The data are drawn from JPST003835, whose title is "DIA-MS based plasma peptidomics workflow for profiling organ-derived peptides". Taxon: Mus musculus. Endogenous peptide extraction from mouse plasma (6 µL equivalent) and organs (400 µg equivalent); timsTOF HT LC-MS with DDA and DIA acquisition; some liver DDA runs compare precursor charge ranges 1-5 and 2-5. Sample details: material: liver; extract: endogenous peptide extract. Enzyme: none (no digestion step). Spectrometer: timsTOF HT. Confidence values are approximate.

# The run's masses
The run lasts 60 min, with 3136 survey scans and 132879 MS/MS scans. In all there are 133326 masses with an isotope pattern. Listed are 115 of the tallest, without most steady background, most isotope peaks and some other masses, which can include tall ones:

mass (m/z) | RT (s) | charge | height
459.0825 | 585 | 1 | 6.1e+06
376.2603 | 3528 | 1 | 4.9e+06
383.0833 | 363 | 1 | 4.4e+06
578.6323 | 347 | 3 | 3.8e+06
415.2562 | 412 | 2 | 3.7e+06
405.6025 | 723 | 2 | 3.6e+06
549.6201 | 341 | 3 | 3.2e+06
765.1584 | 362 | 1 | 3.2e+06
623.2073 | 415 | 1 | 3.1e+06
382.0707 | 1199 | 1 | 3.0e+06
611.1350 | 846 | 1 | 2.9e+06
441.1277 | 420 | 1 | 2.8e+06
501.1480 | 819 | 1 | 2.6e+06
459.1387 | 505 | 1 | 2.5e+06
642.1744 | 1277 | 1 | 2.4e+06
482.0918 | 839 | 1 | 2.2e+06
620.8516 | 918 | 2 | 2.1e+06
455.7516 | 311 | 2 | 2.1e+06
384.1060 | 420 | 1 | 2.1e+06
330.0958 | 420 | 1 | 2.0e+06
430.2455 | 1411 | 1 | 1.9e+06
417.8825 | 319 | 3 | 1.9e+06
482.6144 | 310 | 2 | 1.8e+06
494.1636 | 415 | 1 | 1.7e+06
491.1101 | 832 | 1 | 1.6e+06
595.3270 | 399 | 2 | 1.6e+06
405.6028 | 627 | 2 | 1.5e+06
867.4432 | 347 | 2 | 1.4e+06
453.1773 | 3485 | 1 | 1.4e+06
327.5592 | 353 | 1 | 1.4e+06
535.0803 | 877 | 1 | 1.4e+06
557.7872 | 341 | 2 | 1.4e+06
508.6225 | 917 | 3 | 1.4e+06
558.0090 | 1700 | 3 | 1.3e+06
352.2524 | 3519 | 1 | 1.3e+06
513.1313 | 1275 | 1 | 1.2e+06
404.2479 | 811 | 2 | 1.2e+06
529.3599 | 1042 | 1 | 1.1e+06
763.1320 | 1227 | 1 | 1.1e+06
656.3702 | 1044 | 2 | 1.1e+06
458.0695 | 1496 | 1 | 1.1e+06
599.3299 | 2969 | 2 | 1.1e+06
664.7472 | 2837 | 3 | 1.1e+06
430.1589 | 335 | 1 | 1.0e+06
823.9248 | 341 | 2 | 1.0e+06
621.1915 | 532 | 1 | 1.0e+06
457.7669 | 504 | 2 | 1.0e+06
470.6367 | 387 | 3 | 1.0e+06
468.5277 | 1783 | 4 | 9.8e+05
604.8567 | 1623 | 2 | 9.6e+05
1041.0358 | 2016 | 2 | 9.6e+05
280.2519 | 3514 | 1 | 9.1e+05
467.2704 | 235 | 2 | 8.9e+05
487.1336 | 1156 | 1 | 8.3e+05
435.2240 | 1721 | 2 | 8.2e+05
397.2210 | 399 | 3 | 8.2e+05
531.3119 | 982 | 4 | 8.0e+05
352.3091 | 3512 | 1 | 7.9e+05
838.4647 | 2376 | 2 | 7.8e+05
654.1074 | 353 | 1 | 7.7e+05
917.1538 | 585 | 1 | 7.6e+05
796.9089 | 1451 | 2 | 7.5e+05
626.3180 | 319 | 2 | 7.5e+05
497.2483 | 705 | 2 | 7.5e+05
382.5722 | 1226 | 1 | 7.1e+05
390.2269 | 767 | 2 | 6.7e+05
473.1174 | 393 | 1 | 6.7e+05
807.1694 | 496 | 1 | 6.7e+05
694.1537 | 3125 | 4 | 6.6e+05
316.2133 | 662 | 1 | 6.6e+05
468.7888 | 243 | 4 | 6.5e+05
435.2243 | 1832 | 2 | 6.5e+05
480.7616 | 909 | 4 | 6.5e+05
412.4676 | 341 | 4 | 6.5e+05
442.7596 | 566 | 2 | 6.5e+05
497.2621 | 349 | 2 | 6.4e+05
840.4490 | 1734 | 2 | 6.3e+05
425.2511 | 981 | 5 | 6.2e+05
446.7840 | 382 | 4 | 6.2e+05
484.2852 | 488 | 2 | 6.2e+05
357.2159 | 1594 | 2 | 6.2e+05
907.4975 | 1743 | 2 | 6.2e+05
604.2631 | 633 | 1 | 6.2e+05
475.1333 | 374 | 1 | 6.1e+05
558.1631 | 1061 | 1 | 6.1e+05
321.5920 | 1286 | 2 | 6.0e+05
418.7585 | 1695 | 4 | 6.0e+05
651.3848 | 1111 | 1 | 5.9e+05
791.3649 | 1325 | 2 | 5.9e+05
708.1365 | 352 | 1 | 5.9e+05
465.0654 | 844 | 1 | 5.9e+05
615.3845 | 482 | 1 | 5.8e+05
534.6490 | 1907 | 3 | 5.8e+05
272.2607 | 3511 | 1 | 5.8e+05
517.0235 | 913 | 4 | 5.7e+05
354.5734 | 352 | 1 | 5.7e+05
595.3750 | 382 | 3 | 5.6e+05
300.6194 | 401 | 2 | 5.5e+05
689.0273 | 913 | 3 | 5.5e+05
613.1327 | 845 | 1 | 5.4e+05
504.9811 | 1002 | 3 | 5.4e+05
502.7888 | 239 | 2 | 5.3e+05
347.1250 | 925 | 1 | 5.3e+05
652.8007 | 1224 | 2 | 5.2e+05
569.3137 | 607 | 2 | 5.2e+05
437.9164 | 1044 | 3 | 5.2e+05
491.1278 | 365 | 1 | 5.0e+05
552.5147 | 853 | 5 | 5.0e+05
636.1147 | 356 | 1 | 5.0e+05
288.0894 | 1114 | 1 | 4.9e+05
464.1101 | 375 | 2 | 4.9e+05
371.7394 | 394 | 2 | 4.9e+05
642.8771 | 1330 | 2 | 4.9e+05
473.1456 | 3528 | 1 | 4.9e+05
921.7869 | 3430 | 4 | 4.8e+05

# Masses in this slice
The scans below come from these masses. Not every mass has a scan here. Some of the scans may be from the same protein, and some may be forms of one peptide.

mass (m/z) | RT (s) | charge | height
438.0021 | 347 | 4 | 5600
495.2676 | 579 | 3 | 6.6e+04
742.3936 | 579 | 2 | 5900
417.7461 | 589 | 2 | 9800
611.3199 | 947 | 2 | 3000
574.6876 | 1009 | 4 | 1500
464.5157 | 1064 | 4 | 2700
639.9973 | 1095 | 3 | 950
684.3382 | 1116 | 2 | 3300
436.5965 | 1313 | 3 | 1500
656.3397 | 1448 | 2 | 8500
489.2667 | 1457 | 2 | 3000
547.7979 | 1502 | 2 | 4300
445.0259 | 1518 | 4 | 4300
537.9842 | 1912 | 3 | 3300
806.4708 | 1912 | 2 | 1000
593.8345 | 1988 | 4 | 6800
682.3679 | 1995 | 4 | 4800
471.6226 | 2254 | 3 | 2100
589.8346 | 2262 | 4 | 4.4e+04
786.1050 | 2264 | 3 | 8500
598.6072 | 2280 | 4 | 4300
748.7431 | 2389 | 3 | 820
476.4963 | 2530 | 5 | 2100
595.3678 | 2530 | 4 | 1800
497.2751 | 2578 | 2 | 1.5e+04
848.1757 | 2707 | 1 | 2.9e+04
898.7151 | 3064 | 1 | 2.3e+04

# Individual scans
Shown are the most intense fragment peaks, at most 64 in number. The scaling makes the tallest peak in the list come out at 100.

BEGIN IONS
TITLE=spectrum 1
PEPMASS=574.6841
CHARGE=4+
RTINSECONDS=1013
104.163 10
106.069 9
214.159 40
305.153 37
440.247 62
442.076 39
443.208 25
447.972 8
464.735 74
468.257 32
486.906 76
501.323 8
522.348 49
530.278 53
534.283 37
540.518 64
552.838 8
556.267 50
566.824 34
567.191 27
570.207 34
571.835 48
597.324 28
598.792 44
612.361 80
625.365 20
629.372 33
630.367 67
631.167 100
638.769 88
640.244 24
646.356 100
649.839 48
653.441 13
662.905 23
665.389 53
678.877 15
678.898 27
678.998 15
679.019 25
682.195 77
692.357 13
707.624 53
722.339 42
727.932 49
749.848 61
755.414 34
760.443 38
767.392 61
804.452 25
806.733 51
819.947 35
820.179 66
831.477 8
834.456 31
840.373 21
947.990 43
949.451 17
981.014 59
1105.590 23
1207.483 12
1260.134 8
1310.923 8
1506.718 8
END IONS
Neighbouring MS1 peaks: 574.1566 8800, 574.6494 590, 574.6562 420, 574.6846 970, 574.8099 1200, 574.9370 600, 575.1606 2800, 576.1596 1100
Peak identities: no assignments
Best match: none found

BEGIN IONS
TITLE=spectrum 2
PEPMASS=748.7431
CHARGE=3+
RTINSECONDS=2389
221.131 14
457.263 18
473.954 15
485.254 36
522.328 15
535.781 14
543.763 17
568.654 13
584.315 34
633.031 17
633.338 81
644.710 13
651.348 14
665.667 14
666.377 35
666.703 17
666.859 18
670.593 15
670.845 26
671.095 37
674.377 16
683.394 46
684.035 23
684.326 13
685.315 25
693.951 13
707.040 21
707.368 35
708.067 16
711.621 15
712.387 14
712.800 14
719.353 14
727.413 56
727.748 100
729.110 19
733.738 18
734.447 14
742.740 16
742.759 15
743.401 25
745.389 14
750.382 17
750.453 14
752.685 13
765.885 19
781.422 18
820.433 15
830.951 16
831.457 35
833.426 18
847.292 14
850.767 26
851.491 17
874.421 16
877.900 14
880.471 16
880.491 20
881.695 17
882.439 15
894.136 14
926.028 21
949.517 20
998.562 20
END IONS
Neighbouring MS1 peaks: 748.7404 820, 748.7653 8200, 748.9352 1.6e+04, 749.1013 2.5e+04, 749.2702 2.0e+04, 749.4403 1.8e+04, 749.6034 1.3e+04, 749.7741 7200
Peak identities:
633.338  y11++
781.422  y14++ +PAK
830.951  y15++ +V
880.491  y16++ +V
998.562  y18++ +VH
485.254  b4
584.315  b5 +V
683.394  b6 +V
851.491  b8 +PA
926.028  b17++
221.131  a2
727.413  parent-CH4SO+++
742.740  parent-H2O+++
727.748  parent-CH4SO+++ iso1
Best match: TFVHVVPAKPEGTFKLVDM[Oxidation]L, fairly confident, 90%
From: Large ribosomal subunit protein bL27m (Mrpl27, Q99N92)

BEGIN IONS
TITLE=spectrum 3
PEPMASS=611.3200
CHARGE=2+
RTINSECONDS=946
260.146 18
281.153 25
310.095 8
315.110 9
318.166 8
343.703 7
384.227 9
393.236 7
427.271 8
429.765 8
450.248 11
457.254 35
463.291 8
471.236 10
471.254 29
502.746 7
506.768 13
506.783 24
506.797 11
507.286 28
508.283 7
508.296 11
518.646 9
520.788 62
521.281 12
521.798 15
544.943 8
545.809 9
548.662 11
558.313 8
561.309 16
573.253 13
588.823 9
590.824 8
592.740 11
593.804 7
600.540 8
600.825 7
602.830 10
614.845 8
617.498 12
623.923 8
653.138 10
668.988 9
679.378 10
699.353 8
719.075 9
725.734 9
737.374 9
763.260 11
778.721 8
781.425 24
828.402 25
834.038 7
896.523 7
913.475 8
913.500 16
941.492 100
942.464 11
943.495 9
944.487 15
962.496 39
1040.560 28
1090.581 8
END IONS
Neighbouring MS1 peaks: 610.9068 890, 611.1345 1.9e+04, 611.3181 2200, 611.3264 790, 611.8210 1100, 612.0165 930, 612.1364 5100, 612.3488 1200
Peak identities:
281.153  y2 +VY
962.496  y8
1090.581  y9 +K
260.146  b2 +MK
699.353  b6
828.402  b7 +E
941.492  b8 +I
471.254  b8++
1040.560  b9 +V
520.788  b9++
944.487  y8-H2O
913.500  a8
Best match: MKGPREEIVY, confident, 99%
From: Selenium-binding protein 2 (Selenbp2, Q63836) (or a close relative)

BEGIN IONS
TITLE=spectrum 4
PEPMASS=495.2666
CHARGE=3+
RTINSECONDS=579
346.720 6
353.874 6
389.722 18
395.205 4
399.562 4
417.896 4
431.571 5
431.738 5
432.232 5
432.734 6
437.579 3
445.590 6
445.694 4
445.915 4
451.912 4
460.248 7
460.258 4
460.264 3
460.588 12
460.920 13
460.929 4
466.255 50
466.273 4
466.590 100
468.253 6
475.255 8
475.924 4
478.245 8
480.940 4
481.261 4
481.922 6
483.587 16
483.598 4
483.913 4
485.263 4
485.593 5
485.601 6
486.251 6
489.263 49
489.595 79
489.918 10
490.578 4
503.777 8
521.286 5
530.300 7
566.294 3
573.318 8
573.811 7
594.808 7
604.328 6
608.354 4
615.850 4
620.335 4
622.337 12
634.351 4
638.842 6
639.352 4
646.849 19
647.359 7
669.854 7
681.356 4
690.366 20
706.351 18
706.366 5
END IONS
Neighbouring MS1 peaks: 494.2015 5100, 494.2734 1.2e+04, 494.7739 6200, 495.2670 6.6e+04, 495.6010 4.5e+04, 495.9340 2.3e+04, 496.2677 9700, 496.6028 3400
Peak identities:
521.286  y4
622.337  y5 +T
389.722  y6++ +R
503.777  y8++ +LD
466.255  y11+++ +SFR
478.245  b4
706.351  b6 +LD
431.738  b7++ +R
604.328  y5-H2O
646.849  y10-NH3++
690.366  y11-NH3++
573.318  b5-H2O
681.356  b11-NH3++
489.263  parent-H2O+++
489.595  parent-NH3+++
Best match: SSFRLDRTKMRS, fairly confident, 90%
From: Carbonic anhydrase 5A, mitochondrial (Ca5a, P23589)

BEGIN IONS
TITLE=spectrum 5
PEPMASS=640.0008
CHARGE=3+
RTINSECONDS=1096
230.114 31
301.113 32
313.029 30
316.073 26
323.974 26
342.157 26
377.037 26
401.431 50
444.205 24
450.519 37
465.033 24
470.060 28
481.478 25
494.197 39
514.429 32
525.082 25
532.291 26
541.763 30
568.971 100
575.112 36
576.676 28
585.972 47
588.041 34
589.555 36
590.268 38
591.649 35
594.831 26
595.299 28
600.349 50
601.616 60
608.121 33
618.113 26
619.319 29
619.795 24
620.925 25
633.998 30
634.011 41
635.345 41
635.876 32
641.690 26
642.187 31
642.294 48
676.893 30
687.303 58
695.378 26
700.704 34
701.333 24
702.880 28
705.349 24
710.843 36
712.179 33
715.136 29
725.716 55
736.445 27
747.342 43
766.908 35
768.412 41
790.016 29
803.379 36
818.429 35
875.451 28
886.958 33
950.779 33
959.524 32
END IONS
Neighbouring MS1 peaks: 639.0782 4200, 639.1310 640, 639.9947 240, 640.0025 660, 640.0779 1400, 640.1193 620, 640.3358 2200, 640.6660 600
Peak identities:
702.880  y12++
766.908  y13++ +Q
541.763  b9++
705.349  b12++ +NGR
818.429  b14++ +LI
595.299  b5-H2O
590.268  b10-NH3++
633.998  parent-H2O+++
Best match: FHTQVDKPENGRLIYT, fairly confident, 90%
From: Transmembrane protein 70, mitochondrial (Tmem70, Q921N7)

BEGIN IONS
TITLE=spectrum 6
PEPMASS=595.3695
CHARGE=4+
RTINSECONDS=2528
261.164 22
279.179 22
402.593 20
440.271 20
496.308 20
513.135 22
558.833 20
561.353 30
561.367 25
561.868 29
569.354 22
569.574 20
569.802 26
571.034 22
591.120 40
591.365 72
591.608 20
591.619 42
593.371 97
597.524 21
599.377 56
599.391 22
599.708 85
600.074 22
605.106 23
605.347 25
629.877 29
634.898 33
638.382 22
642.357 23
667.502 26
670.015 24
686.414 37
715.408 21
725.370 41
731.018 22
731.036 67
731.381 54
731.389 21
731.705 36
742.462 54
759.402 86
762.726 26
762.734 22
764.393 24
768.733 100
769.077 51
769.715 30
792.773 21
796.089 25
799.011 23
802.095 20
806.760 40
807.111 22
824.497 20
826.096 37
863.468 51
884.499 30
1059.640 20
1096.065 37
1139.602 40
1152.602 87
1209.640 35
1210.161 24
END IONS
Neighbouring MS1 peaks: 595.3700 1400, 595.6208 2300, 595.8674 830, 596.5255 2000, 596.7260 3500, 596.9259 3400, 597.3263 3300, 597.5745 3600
Peak identities:
642.357  y5
884.499  y7 +NK
742.462  y12++
799.011  y13++ +L
569.354  b5
561.367  b10++
634.898  b11++ +F
496.308  b9-NH3++
591.120  parent-NH3++++
561.868  b10++ iso1
Best match: RAKVNVNLLIFLLNKKFYGK, fairly confident, 90%
From: Ras GTPase-activating-like protein IQGAP1 (Iqgap1, Q9JKF1)

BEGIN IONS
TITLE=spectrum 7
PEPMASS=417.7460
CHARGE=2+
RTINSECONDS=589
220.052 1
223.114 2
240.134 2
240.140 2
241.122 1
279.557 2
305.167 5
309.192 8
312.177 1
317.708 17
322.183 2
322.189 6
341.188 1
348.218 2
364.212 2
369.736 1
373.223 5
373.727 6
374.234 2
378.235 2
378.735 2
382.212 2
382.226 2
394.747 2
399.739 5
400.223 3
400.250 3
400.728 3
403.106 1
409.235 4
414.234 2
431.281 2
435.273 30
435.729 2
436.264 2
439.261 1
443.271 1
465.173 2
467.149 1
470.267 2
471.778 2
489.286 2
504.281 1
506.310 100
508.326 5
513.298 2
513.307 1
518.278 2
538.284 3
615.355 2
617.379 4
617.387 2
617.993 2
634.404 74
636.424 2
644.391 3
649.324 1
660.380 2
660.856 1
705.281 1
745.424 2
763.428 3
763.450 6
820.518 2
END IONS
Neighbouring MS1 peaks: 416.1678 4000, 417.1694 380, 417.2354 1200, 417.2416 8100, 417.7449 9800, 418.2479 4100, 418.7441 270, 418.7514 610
Peak identities:
322.189  y2 +FR
435.273  y3 +L
506.310  y4 +A
634.404  y5 +K
317.708  y5++
763.450  y6 +E
382.226  y6++
400.223  b4
513.307  b5 +L
660.380  b6 +F
305.167  y2-NH3
489.286  y4-NH3
617.379  y5-NH3
309.192  y5-NH3++
745.424  y6-H2O
373.223  y6-H2O++
382.212  b4-H2O
322.183  b6-NH3++
409.235  parent-NH3++
Best match: AEKALFR, fairly confident, 90%

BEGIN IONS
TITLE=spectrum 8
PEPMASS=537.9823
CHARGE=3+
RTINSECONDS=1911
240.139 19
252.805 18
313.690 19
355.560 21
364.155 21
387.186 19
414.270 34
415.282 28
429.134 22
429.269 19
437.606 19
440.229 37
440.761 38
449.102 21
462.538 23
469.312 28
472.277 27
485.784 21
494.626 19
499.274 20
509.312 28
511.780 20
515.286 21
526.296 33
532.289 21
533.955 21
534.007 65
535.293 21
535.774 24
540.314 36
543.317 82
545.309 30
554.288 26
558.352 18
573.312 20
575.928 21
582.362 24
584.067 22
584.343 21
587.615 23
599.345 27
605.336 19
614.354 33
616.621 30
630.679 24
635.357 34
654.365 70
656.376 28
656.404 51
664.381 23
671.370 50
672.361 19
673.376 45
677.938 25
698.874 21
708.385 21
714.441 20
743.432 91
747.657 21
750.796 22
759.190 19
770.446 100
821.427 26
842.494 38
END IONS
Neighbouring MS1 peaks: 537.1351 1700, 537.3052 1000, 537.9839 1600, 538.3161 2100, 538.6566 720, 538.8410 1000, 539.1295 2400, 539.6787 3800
Peak identities:
414.270  y4
543.317  y5 +E
656.404  y6 +L
743.432  y7 +S
842.494  y8 +V
671.370  b7
770.446  b8 +V
526.296  y5-NH3
584.343  y12-NH3++
240.139  b2-H2O
554.288  b6-H2O
387.186  internal SLEG
Best match: EKLGGSVVVSLEGKPL, fairly confident, 90%
From: Cofilin-2 (Cfl2, P45591)

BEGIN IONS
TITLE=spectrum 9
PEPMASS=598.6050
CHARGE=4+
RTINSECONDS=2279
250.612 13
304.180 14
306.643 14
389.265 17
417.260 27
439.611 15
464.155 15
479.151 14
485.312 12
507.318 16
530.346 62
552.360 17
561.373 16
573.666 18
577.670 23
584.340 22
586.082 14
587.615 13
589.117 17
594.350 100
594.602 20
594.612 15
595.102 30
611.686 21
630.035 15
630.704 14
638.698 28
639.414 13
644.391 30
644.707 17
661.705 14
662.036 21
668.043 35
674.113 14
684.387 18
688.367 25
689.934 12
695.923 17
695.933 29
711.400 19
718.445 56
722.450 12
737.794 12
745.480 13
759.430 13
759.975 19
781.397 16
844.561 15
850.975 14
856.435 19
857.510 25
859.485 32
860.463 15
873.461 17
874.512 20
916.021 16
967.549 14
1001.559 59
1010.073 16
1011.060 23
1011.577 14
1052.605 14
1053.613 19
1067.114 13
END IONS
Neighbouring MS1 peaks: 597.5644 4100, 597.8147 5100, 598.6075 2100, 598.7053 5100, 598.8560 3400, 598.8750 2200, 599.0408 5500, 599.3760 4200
Peak identities:
745.480  y7
844.561  y8 +V
695.923  y12++
759.975  y13++ +K
874.512  y15++ +ND
304.180  b2 +RF
417.260  b3 +L
530.346  b4 +L
644.391  b5 +N
873.461  b7 +ND
1001.559  b8 +K
859.485  b14++
916.021  b15++ +L
644.707  b16+++ +T
1010.073  b17++ +S
711.400  b18+++ +L
856.435  b7-NH3
684.387  b11-NH3++
850.975  b14-NH3++
389.265  a3
594.350  parent-NH3++++
594.602  parent-NH3++++ iso1
Best match: RFLLNNDKNIRYVALTSLLK, confident, 99%
From: AP-1 complex subunit gamma-1 (Ap1g1, P22892)

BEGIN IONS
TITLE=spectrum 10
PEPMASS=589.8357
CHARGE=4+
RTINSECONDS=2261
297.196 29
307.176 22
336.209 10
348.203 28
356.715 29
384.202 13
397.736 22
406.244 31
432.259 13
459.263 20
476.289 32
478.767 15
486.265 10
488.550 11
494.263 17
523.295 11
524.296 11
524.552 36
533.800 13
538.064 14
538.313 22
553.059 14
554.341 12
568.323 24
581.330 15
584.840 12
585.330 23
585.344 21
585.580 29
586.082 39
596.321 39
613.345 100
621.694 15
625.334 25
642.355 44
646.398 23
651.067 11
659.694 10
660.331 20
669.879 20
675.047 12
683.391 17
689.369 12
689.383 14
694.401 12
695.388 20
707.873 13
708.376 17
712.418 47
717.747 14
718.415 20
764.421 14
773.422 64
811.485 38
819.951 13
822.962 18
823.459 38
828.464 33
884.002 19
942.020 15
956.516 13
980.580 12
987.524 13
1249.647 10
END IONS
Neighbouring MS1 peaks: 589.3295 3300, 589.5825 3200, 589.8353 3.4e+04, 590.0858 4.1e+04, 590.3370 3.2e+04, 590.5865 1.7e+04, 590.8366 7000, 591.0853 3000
Peak identities:
718.415  y6
1249.647  y11
625.334  y11++
689.369  y12++ +K
773.422  y14++ +PA
822.962  y15++ +V
476.289  b4
613.345  b5 +H
307.176  b5++
712.418  b6 +V
356.715  b6++
811.485  b7 +V
406.244  b7++
554.341  b10++ +PAK
819.951  b15++
884.002  b16++ +K
764.421  y14-H2O++
459.263  b4-NH3
596.321  b5-NH3
694.401  b6-H2O
695.388  b6-NH3
348.203  b6-NH3++
397.736  b7-NH3++
585.330  parent-H2O++++
585.580  parent-NH3++++
384.202  internal FVH
Best match: KTFVHVVPAKPEGTFKLVDML, fairly confident, 90%
From: Large ribosomal subunit protein bL27m (Mrpl27, Q99N92)

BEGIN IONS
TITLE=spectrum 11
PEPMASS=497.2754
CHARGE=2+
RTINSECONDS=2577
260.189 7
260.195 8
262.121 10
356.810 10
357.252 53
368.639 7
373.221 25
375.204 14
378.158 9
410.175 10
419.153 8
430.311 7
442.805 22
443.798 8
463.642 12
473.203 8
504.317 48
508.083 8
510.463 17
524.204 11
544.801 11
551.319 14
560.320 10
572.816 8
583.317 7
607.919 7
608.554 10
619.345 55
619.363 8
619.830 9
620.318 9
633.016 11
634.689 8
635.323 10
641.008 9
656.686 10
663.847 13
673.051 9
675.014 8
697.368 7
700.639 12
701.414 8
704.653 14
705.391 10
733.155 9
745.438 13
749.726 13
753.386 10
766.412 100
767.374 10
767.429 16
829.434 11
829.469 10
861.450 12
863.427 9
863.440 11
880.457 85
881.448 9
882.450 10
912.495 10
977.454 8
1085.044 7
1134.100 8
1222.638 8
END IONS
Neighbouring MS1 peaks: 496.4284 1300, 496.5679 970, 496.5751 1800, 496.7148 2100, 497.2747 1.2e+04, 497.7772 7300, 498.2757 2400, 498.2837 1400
Peak identities:
260.195  y2 +KL
357.252  y3 +P
504.317  y4 +F
619.345  y5 +D
766.412  y6 +F
880.457  y7 +N
375.204  b3 +INF
863.427  y7-NH3
473.203  b4-NH3
373.221  internal FPK
Best match: INFDFPKL, confident, 99%
From: Probable ATP-dependent RNA helicase DDX6 (Ddx6, P54823)

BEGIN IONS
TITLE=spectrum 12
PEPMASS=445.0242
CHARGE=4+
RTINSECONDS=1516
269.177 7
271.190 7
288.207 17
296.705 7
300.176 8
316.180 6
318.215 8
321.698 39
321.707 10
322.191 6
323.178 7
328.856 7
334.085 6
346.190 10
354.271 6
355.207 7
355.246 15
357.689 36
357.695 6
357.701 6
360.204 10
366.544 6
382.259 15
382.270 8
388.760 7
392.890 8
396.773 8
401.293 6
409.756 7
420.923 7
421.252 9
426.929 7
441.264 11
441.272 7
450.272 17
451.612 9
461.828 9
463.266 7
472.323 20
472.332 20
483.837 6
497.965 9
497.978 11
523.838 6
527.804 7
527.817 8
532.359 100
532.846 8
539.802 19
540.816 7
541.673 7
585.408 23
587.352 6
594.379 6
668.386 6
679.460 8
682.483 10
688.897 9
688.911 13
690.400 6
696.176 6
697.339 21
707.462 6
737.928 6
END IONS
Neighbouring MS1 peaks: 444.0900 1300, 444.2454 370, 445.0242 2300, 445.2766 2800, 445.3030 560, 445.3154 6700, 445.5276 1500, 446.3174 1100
Peak identities:
288.207  y2 +LR
401.293  y3 +I
472.323  y4 +A
585.408  y5 +L
483.837  y8++ +RKP
532.359  y9++ +P
355.246  y9+++
300.176  b4++
357.689  b5++ +D
323.178  b7+++ +PR
688.897  b11++
523.838  y9-NH3++
697.339  b5-NH3
539.802  b8-NH3++
382.259  internal PRK
Best match: [Acetyl]-MLRRDPRKPLAILR, confident, 99%
From: Carbonic anhydrase 5A, mitochondrial (Ca5a, P23589)

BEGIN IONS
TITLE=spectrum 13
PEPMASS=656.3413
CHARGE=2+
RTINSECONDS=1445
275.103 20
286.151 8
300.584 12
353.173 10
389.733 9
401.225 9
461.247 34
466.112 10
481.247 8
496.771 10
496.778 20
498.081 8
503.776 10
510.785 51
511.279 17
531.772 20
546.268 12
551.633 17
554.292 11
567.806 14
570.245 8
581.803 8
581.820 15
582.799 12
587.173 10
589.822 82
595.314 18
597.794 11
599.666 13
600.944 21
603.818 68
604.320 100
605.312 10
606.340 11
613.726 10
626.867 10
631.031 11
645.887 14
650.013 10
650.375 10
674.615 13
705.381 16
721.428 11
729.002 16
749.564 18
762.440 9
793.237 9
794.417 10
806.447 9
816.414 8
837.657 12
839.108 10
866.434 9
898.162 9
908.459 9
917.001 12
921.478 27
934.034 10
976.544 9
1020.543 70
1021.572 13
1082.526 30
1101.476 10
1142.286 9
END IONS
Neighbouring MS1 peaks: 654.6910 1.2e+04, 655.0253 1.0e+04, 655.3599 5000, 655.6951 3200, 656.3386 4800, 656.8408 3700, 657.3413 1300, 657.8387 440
Peak identities:
1082.526  y9
606.340  b5
806.447  b7 +SL
921.478  b8 +D
461.247  b8++
1020.543  b9 +V
510.785  b9++
603.818  b10++ +W
595.314  b10-NH3++
604.320  b10++ iso1
Best match: TKGRYSLDVWS, confident, 99%
From: NADPH--cytochrome P450 reductase (Por, P37040)

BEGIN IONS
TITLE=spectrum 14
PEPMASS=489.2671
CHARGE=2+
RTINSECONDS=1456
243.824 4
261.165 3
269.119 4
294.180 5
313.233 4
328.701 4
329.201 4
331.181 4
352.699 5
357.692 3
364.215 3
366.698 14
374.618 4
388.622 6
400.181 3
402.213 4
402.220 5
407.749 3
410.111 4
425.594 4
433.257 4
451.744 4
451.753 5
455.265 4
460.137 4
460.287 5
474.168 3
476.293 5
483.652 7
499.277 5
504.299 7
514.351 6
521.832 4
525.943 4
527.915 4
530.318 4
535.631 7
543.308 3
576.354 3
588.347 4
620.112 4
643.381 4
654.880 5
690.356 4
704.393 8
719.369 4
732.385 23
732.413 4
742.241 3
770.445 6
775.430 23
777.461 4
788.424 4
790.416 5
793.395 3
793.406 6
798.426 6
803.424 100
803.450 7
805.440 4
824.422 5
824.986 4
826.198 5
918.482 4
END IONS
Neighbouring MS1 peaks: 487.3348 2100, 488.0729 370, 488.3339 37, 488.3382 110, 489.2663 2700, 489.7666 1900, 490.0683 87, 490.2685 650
Peak identities:
793.406  y7
504.299  b4
732.385  b6 +PM
366.698  b6++
803.424  b7 +A
402.213  b7++
451.753  b8++ +V
357.692  b6-H2O++
313.233  a3
704.393  a6
775.430  a7
433.257  internal LRY
Best match: ALRYPMAVG, fairly confident, 85%
From: Large ribosomal subunit protein eL36 (Rpl36, P47964)

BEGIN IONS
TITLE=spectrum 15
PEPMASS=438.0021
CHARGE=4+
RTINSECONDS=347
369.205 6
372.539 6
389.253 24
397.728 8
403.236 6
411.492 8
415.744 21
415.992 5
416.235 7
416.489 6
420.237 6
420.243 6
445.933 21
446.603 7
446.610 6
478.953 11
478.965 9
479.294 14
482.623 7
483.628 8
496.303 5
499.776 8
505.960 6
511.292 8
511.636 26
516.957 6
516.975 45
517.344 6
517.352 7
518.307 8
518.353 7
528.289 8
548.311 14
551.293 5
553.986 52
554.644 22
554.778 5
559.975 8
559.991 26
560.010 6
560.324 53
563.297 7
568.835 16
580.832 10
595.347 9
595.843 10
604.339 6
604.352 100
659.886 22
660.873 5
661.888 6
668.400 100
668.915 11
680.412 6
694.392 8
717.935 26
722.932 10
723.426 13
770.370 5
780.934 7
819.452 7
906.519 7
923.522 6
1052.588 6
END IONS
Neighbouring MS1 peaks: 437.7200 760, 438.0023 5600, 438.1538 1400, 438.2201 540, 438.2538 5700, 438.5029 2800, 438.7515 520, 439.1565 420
Peak identities:
389.253  y3 +TLR
517.344  y4 +K
680.412  y5 +Y
923.522  y7 +DK
568.835  y9++ +GR
604.352  y10++ +A
403.236  y10+++
668.400  y11++ +K
445.933  y11+++
717.935  y12++ +V
478.953  y12+++
516.975  y13+++ +N
559.991  y14+++ +E
420.243  y14++++
906.519  y7-NH3
560.324  y9-NH3++
595.347  y10-H2O++
595.843  y10-NH3++
659.886  y11-NH3++
563.297  internal RDKY
Best match: AENVKAGRDKYKTLR, confident, 99%
From: Radixin (Rdx, P26043)

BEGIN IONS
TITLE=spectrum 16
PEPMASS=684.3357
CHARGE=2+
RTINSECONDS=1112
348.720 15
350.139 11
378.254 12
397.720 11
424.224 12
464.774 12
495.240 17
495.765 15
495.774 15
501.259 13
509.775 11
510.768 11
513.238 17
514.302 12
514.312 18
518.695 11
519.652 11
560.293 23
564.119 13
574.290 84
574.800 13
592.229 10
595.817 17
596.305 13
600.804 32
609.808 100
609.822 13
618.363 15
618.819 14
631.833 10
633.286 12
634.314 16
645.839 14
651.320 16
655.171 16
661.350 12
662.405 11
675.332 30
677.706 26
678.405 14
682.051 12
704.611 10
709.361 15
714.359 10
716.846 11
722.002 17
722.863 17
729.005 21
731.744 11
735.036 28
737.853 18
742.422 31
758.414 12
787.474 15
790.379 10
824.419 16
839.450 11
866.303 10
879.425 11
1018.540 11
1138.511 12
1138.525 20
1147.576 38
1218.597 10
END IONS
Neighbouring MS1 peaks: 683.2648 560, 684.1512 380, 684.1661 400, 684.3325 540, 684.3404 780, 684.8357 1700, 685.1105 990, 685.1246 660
Peak identities:
350.139  y3 +EAM
1138.525  y9
514.312  b4
742.422  b6 +ID
1018.540  b8 +EF
509.775  b8++
1147.576  b9 +E
574.290  b9++
1218.597  b10 +A
609.808  b10++
501.259  b8-NH3++
600.804  b10-H2O++
675.332  parent-H2O++
Best match: TKQRIDEFEAM, confident, 99%
From: Radixin (Rdx, P26043) (or a close relative)

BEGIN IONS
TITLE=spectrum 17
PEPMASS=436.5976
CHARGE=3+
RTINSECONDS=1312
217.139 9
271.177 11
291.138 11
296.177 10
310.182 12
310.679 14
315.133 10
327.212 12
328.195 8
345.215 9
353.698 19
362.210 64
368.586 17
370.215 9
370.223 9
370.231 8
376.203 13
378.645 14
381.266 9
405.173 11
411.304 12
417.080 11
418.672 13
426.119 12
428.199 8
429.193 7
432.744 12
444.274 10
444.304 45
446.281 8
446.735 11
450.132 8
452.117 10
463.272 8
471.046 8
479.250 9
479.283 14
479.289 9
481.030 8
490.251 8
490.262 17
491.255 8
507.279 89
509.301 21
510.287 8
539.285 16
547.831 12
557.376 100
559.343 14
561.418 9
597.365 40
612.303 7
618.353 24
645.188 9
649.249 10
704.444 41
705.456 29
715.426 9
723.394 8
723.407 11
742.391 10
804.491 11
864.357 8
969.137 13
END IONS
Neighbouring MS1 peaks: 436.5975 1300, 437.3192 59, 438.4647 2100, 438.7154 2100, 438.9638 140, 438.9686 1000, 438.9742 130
Peak identities:
557.376  y5
704.444  y6 +F
547.831  y9++ +RHP
597.365  y10++ +V
370.223  b3 +NVR
507.279  b4 +H
376.203  b6++ +PF
432.744  b7++ +L
271.177  y2-NH3
327.212  y3-H2O
328.195  y3-NH3
490.251  b4-NH3
479.283  a4
Best match: NVRHPFLVGLR, confident, 99%
From: Serine/threonine-protein kinase Sgk2 (Sgk2, Q9QZS5)

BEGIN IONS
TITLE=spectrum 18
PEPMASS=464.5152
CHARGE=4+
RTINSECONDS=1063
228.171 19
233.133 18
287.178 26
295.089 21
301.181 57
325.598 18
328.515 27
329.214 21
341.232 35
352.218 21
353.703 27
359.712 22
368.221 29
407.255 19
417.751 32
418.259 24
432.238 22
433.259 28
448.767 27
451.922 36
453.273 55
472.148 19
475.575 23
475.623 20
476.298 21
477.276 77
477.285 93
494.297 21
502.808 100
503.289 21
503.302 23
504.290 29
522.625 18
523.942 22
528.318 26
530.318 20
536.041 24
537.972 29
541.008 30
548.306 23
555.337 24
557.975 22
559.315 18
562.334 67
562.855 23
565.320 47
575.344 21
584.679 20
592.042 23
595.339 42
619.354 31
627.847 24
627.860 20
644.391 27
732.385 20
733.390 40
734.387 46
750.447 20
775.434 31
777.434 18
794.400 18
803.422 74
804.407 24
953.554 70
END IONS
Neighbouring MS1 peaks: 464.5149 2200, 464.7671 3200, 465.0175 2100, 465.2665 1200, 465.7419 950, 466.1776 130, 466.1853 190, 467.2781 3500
Relative to scan 14, the neutral mass is about 877.51 Da heavier. Recurring here: scan 14's b4, b6 and b7.
Peak identities:
448.767  y8++
953.554  y9 +G
477.276  y9++
562.334  y11++ +AV
627.847  y12++ +M
595.339  y16+++
341.232  b3 +ALR
504.290  b4 +Y
301.181  b5++ +P
732.385  b6 +M
803.422  b7 +A
329.214  y3-H2O
476.298  a4
Best match: ALRYPMAVGLNKGHKVT, confident, 99%
From: Large ribosomal subunit protein eL36 (Rpl36, P47964)

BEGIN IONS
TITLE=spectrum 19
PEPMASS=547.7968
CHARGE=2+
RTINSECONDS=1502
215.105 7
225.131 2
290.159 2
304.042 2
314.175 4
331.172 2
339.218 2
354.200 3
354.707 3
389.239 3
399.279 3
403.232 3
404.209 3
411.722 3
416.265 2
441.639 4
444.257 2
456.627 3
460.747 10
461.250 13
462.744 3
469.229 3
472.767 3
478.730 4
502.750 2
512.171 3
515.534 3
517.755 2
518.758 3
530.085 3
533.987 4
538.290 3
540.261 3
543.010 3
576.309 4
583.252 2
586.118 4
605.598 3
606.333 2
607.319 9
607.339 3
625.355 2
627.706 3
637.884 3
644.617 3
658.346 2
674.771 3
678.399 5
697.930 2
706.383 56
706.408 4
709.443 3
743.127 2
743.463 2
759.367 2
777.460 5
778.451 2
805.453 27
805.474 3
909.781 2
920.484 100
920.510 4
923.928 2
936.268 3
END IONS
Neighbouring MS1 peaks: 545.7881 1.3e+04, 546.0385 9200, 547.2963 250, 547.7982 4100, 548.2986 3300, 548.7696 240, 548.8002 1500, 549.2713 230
Peak identities:
920.510  y8
331.172  b3 +SSR
444.257  b4 +I
607.319  b5 +Y
706.383  b6 +V
805.453  b7 +V
403.232  b7++
920.484  b8 +D
460.747  b8++
777.460  a7
215.105  internal VD
Best match: SSRIYVVDVG, confident, 99%
From: Selenium-binding protein 2 (Selenbp2, Q63836) (or a close relative)

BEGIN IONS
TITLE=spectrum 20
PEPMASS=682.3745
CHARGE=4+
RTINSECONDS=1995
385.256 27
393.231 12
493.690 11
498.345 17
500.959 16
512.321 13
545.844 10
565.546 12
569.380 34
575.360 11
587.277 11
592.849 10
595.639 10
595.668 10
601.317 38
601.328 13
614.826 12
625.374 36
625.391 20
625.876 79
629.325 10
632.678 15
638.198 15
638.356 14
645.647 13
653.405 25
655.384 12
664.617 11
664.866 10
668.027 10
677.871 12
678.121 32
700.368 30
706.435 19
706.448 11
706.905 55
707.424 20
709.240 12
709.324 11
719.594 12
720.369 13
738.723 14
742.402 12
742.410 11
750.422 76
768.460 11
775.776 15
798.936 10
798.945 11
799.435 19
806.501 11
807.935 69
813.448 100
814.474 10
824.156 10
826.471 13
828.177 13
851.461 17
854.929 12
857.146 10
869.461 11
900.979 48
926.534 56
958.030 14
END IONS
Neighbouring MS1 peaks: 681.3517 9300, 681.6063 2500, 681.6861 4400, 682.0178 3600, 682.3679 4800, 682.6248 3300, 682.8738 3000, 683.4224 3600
Peak identities:
385.256  y3 +PLR
498.345  y4 +I
569.380  y5 +A
706.435  y6 +H
625.374  y11++
706.905  y12++ +Y
750.422  y13++ +S
807.935  y14++ +D
900.979  y15++ +W
775.776  y20+++
664.617  y23++++ +SQD
587.277  b6
700.368  b7 +L
813.448  b8 +I
926.534  b9 +I
851.461  b23+++
798.936  y14-H2O++
799.435  y14-NH3++
677.871  parent-H2O++++
678.121  parent-NH3++++
664.866  y23++++ iso1
Best match: ASQDGKLIIWDSYTTNKVHAIPLR, confident, 99%
From: Guanine nucleotide-binding protein G(I)/G(S)/G(T) subunit beta-2 (Gnb2, P62880) (or a close relative)

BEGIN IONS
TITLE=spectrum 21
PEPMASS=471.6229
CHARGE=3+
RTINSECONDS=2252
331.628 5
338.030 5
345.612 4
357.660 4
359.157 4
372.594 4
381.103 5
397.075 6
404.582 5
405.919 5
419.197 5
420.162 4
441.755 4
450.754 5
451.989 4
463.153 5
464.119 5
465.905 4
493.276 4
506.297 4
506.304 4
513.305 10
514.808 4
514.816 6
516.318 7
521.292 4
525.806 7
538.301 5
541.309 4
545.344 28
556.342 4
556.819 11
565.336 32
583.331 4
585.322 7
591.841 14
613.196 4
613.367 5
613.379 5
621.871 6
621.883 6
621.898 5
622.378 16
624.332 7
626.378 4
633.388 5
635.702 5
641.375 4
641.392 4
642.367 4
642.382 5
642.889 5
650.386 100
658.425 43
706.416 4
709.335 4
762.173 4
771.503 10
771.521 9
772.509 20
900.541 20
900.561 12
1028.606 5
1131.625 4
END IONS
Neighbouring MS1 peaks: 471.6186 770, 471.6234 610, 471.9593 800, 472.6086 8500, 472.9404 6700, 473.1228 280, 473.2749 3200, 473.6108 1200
Peak identities:
545.344  y4
658.425  y5 +I
771.503  y6 +L
900.561  y7 +E
1028.606  y8 +Q
514.808  y8++
565.336  y9++ +T
621.871  y10++ +L
650.386  y11++ +G
513.305  b5
641.392  y5-NH3
506.297  y8-NH3++
556.819  y9-NH3++
613.367  y10-NH3++
641.375  y11-H2O++
624.332  b6-H2O
359.157  internal TQE
Best match: LGLTQELIERLK, confident, 99%
From: Kelch domain-containing protein 10 (Klhdc10, Q6PAR0)

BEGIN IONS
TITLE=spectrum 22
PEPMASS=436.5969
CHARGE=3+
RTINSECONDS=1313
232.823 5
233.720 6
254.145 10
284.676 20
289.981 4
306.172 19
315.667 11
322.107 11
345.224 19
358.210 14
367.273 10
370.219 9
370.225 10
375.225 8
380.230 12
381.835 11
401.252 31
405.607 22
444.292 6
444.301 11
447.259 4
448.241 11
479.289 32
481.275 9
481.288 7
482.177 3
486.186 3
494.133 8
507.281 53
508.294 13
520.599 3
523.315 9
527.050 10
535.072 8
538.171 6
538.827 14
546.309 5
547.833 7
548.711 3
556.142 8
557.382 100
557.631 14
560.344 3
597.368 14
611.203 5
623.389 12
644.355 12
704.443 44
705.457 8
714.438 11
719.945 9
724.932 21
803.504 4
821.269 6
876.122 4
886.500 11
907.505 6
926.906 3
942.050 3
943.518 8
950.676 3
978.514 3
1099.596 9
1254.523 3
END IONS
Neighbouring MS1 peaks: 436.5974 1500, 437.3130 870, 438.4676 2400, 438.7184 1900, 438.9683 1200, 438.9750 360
Same precursor as scan 17 and at about the same time. The peaks in common include that scan's b3, b4, y5, y6, y9++ and y10++.
Peak identities:
345.224  y3 +GLR
444.292  y4 +V
557.382  y5 +L
704.443  y6 +F
401.252  y7++ +P
547.833  y9++ +RH
597.368  y10++ +V
370.219  b3 +NVR
507.281  b4 +H
254.145  b4++
358.210  internal PFL
Best match: NVRHPFLVGLR, confident, 99%
From: Serine/threonine-protein kinase Sgk2 (Sgk2, Q9QZS5)

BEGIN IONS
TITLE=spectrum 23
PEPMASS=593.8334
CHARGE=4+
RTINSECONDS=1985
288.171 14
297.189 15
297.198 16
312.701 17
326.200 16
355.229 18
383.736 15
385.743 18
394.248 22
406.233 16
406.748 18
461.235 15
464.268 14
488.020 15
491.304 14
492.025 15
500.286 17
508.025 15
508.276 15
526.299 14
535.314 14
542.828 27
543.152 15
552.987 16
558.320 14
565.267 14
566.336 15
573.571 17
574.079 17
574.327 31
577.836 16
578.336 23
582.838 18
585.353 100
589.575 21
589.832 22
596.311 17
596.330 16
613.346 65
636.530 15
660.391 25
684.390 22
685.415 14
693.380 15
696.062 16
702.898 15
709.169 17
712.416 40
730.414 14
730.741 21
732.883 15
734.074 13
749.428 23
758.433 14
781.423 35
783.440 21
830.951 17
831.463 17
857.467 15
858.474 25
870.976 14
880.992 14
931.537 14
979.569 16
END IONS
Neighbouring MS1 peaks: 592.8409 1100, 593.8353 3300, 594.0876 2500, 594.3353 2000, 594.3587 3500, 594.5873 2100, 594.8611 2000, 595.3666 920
Against scan 10, the neutral mass is about 15.99 Da heavier. Shared peaks include that scan's b5 and b6. Shifted by that mass, divided by the ion's charge: that scan's y14++ to 781.423, y15++ to 830.951.
Peak identities:
732.883  y13++
781.423  y14++ +P
830.951  y15++ +V
613.346  b5
712.416  b6 +V
979.569  b9 +VPA
464.268  b13+++
660.391  b18+++
596.311  b5-NH3
931.537  b17-H2O++
585.353  a5
577.836  parent-CH4SO++++
589.575  parent-NH3++++
394.248  internal PAKP
Best match: KTFVHVVPAKPEGTFKLVDM[Oxidation]L, fairly confident, 90%
From: Large ribosomal subunit protein bL27m (Mrpl27, Q99N92)

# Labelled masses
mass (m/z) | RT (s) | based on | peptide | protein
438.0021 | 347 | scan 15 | AENVKAGRDKYKTLR | Rdx
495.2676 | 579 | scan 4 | SSFRLDRTKMRS | Ca5a
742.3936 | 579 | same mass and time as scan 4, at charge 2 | SSFRLDRTKMRS | Ca5a
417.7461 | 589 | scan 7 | AEKALFR | -
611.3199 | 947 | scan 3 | MKGPREEIVY | Selenbp2 (or a close relative)
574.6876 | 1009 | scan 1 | unlabelled | -
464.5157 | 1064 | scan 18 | ALRYPMAVGLNKGHKVT | Rpl36
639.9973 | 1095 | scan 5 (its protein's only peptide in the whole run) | FHTQVDKPENGRLIYT | Tmem70 (rests on one peptide)
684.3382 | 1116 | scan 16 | TKQRIDEFEAM | Rdx (or a close relative)
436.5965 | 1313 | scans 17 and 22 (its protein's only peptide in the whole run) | NVRHPFLVGLR | Sgk2 (rests on one peptide)
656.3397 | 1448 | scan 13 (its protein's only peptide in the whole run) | TKGRYSLDVWS | Por (rests on one peptide)
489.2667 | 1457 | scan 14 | ALRYPMAVG | Rpl36
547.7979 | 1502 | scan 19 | SSRIYVVDVG | Selenbp2 (or a close relative)
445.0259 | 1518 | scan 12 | [Acetyl]-MLRRDPRKPLAILR | Ca5a
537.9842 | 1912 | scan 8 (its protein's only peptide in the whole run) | EKLGGSVVVSLEGKPL | Cfl2 (rests on one peptide)
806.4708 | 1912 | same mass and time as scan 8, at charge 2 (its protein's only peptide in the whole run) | EKLGGSVVVSLEGKPL | Cfl2 (rests on one peptide)
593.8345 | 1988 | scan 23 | KTFVHVVPAKPEGTFKLVDM[Oxidation]L | Mrpl27
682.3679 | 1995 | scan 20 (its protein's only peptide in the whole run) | ASQDGKLIIWDSYTTNKVHAIPLR | Gnb2 (or a close relative) (rests on one peptide)
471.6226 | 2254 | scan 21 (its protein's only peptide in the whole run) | LGLTQELIERLK | Klhdc10 (rests on one peptide)
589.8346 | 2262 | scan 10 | KTFVHVVPAKPEGTFKLVDML | Mrpl27
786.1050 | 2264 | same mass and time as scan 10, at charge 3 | KTFVHVVPAKPEGTFKLVDML | Mrpl27
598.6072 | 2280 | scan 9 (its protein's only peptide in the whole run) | RFLLNNDKNIRYVALTSLLK | Ap1g1 (rests on one peptide)
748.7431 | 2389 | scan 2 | TFVHVVPAKPEGTFKLVDM[Oxidation]L | Mrpl27
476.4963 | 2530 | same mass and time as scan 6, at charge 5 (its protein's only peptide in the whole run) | RAKVNVNLLIFLLNKKFYGK | Iqgap1 (rests on one peptide)
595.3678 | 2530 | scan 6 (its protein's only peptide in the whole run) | RAKVNVNLLIFLLNKKFYGK | Iqgap1 (rests on one peptide)
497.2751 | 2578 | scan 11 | INFDFPKL | Ddx6
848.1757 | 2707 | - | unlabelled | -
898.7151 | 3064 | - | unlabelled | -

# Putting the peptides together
- Scans 2, 10 and 23: 2 peptides of Large ribosomal subunit protein bL27m (Mrpl27, Q99N92). These scans cover residues 128-148 of its 148 residues.
- Scans 3 and 19: 2 peptides of Selenium-binding protein 2 (Selenbp2, Q63836). These scans cover residues 19-28 and 101-110 of its 472 residues. Each could also come from a close relative.
- Scans 4 and 12: 2 peptides of Carbonic anhydrase 5A, mitochondrial (Ca5a, P23589). These scans cover residues 1-14 and 288-299 of its 299 residues.
- Scans 14 and 18: 2 peptides of Large ribosomal subunit protein eL36 (Rpl36, P47964). These scans cover residues 2-18 of its 105 residues.
- Scans 15 and 16: 2 peptides of Radixin (Rdx, P26043). These scans cover residues 552-566 and 573-583 of its 583 residues. 1 of the peptides could also come from a close relative.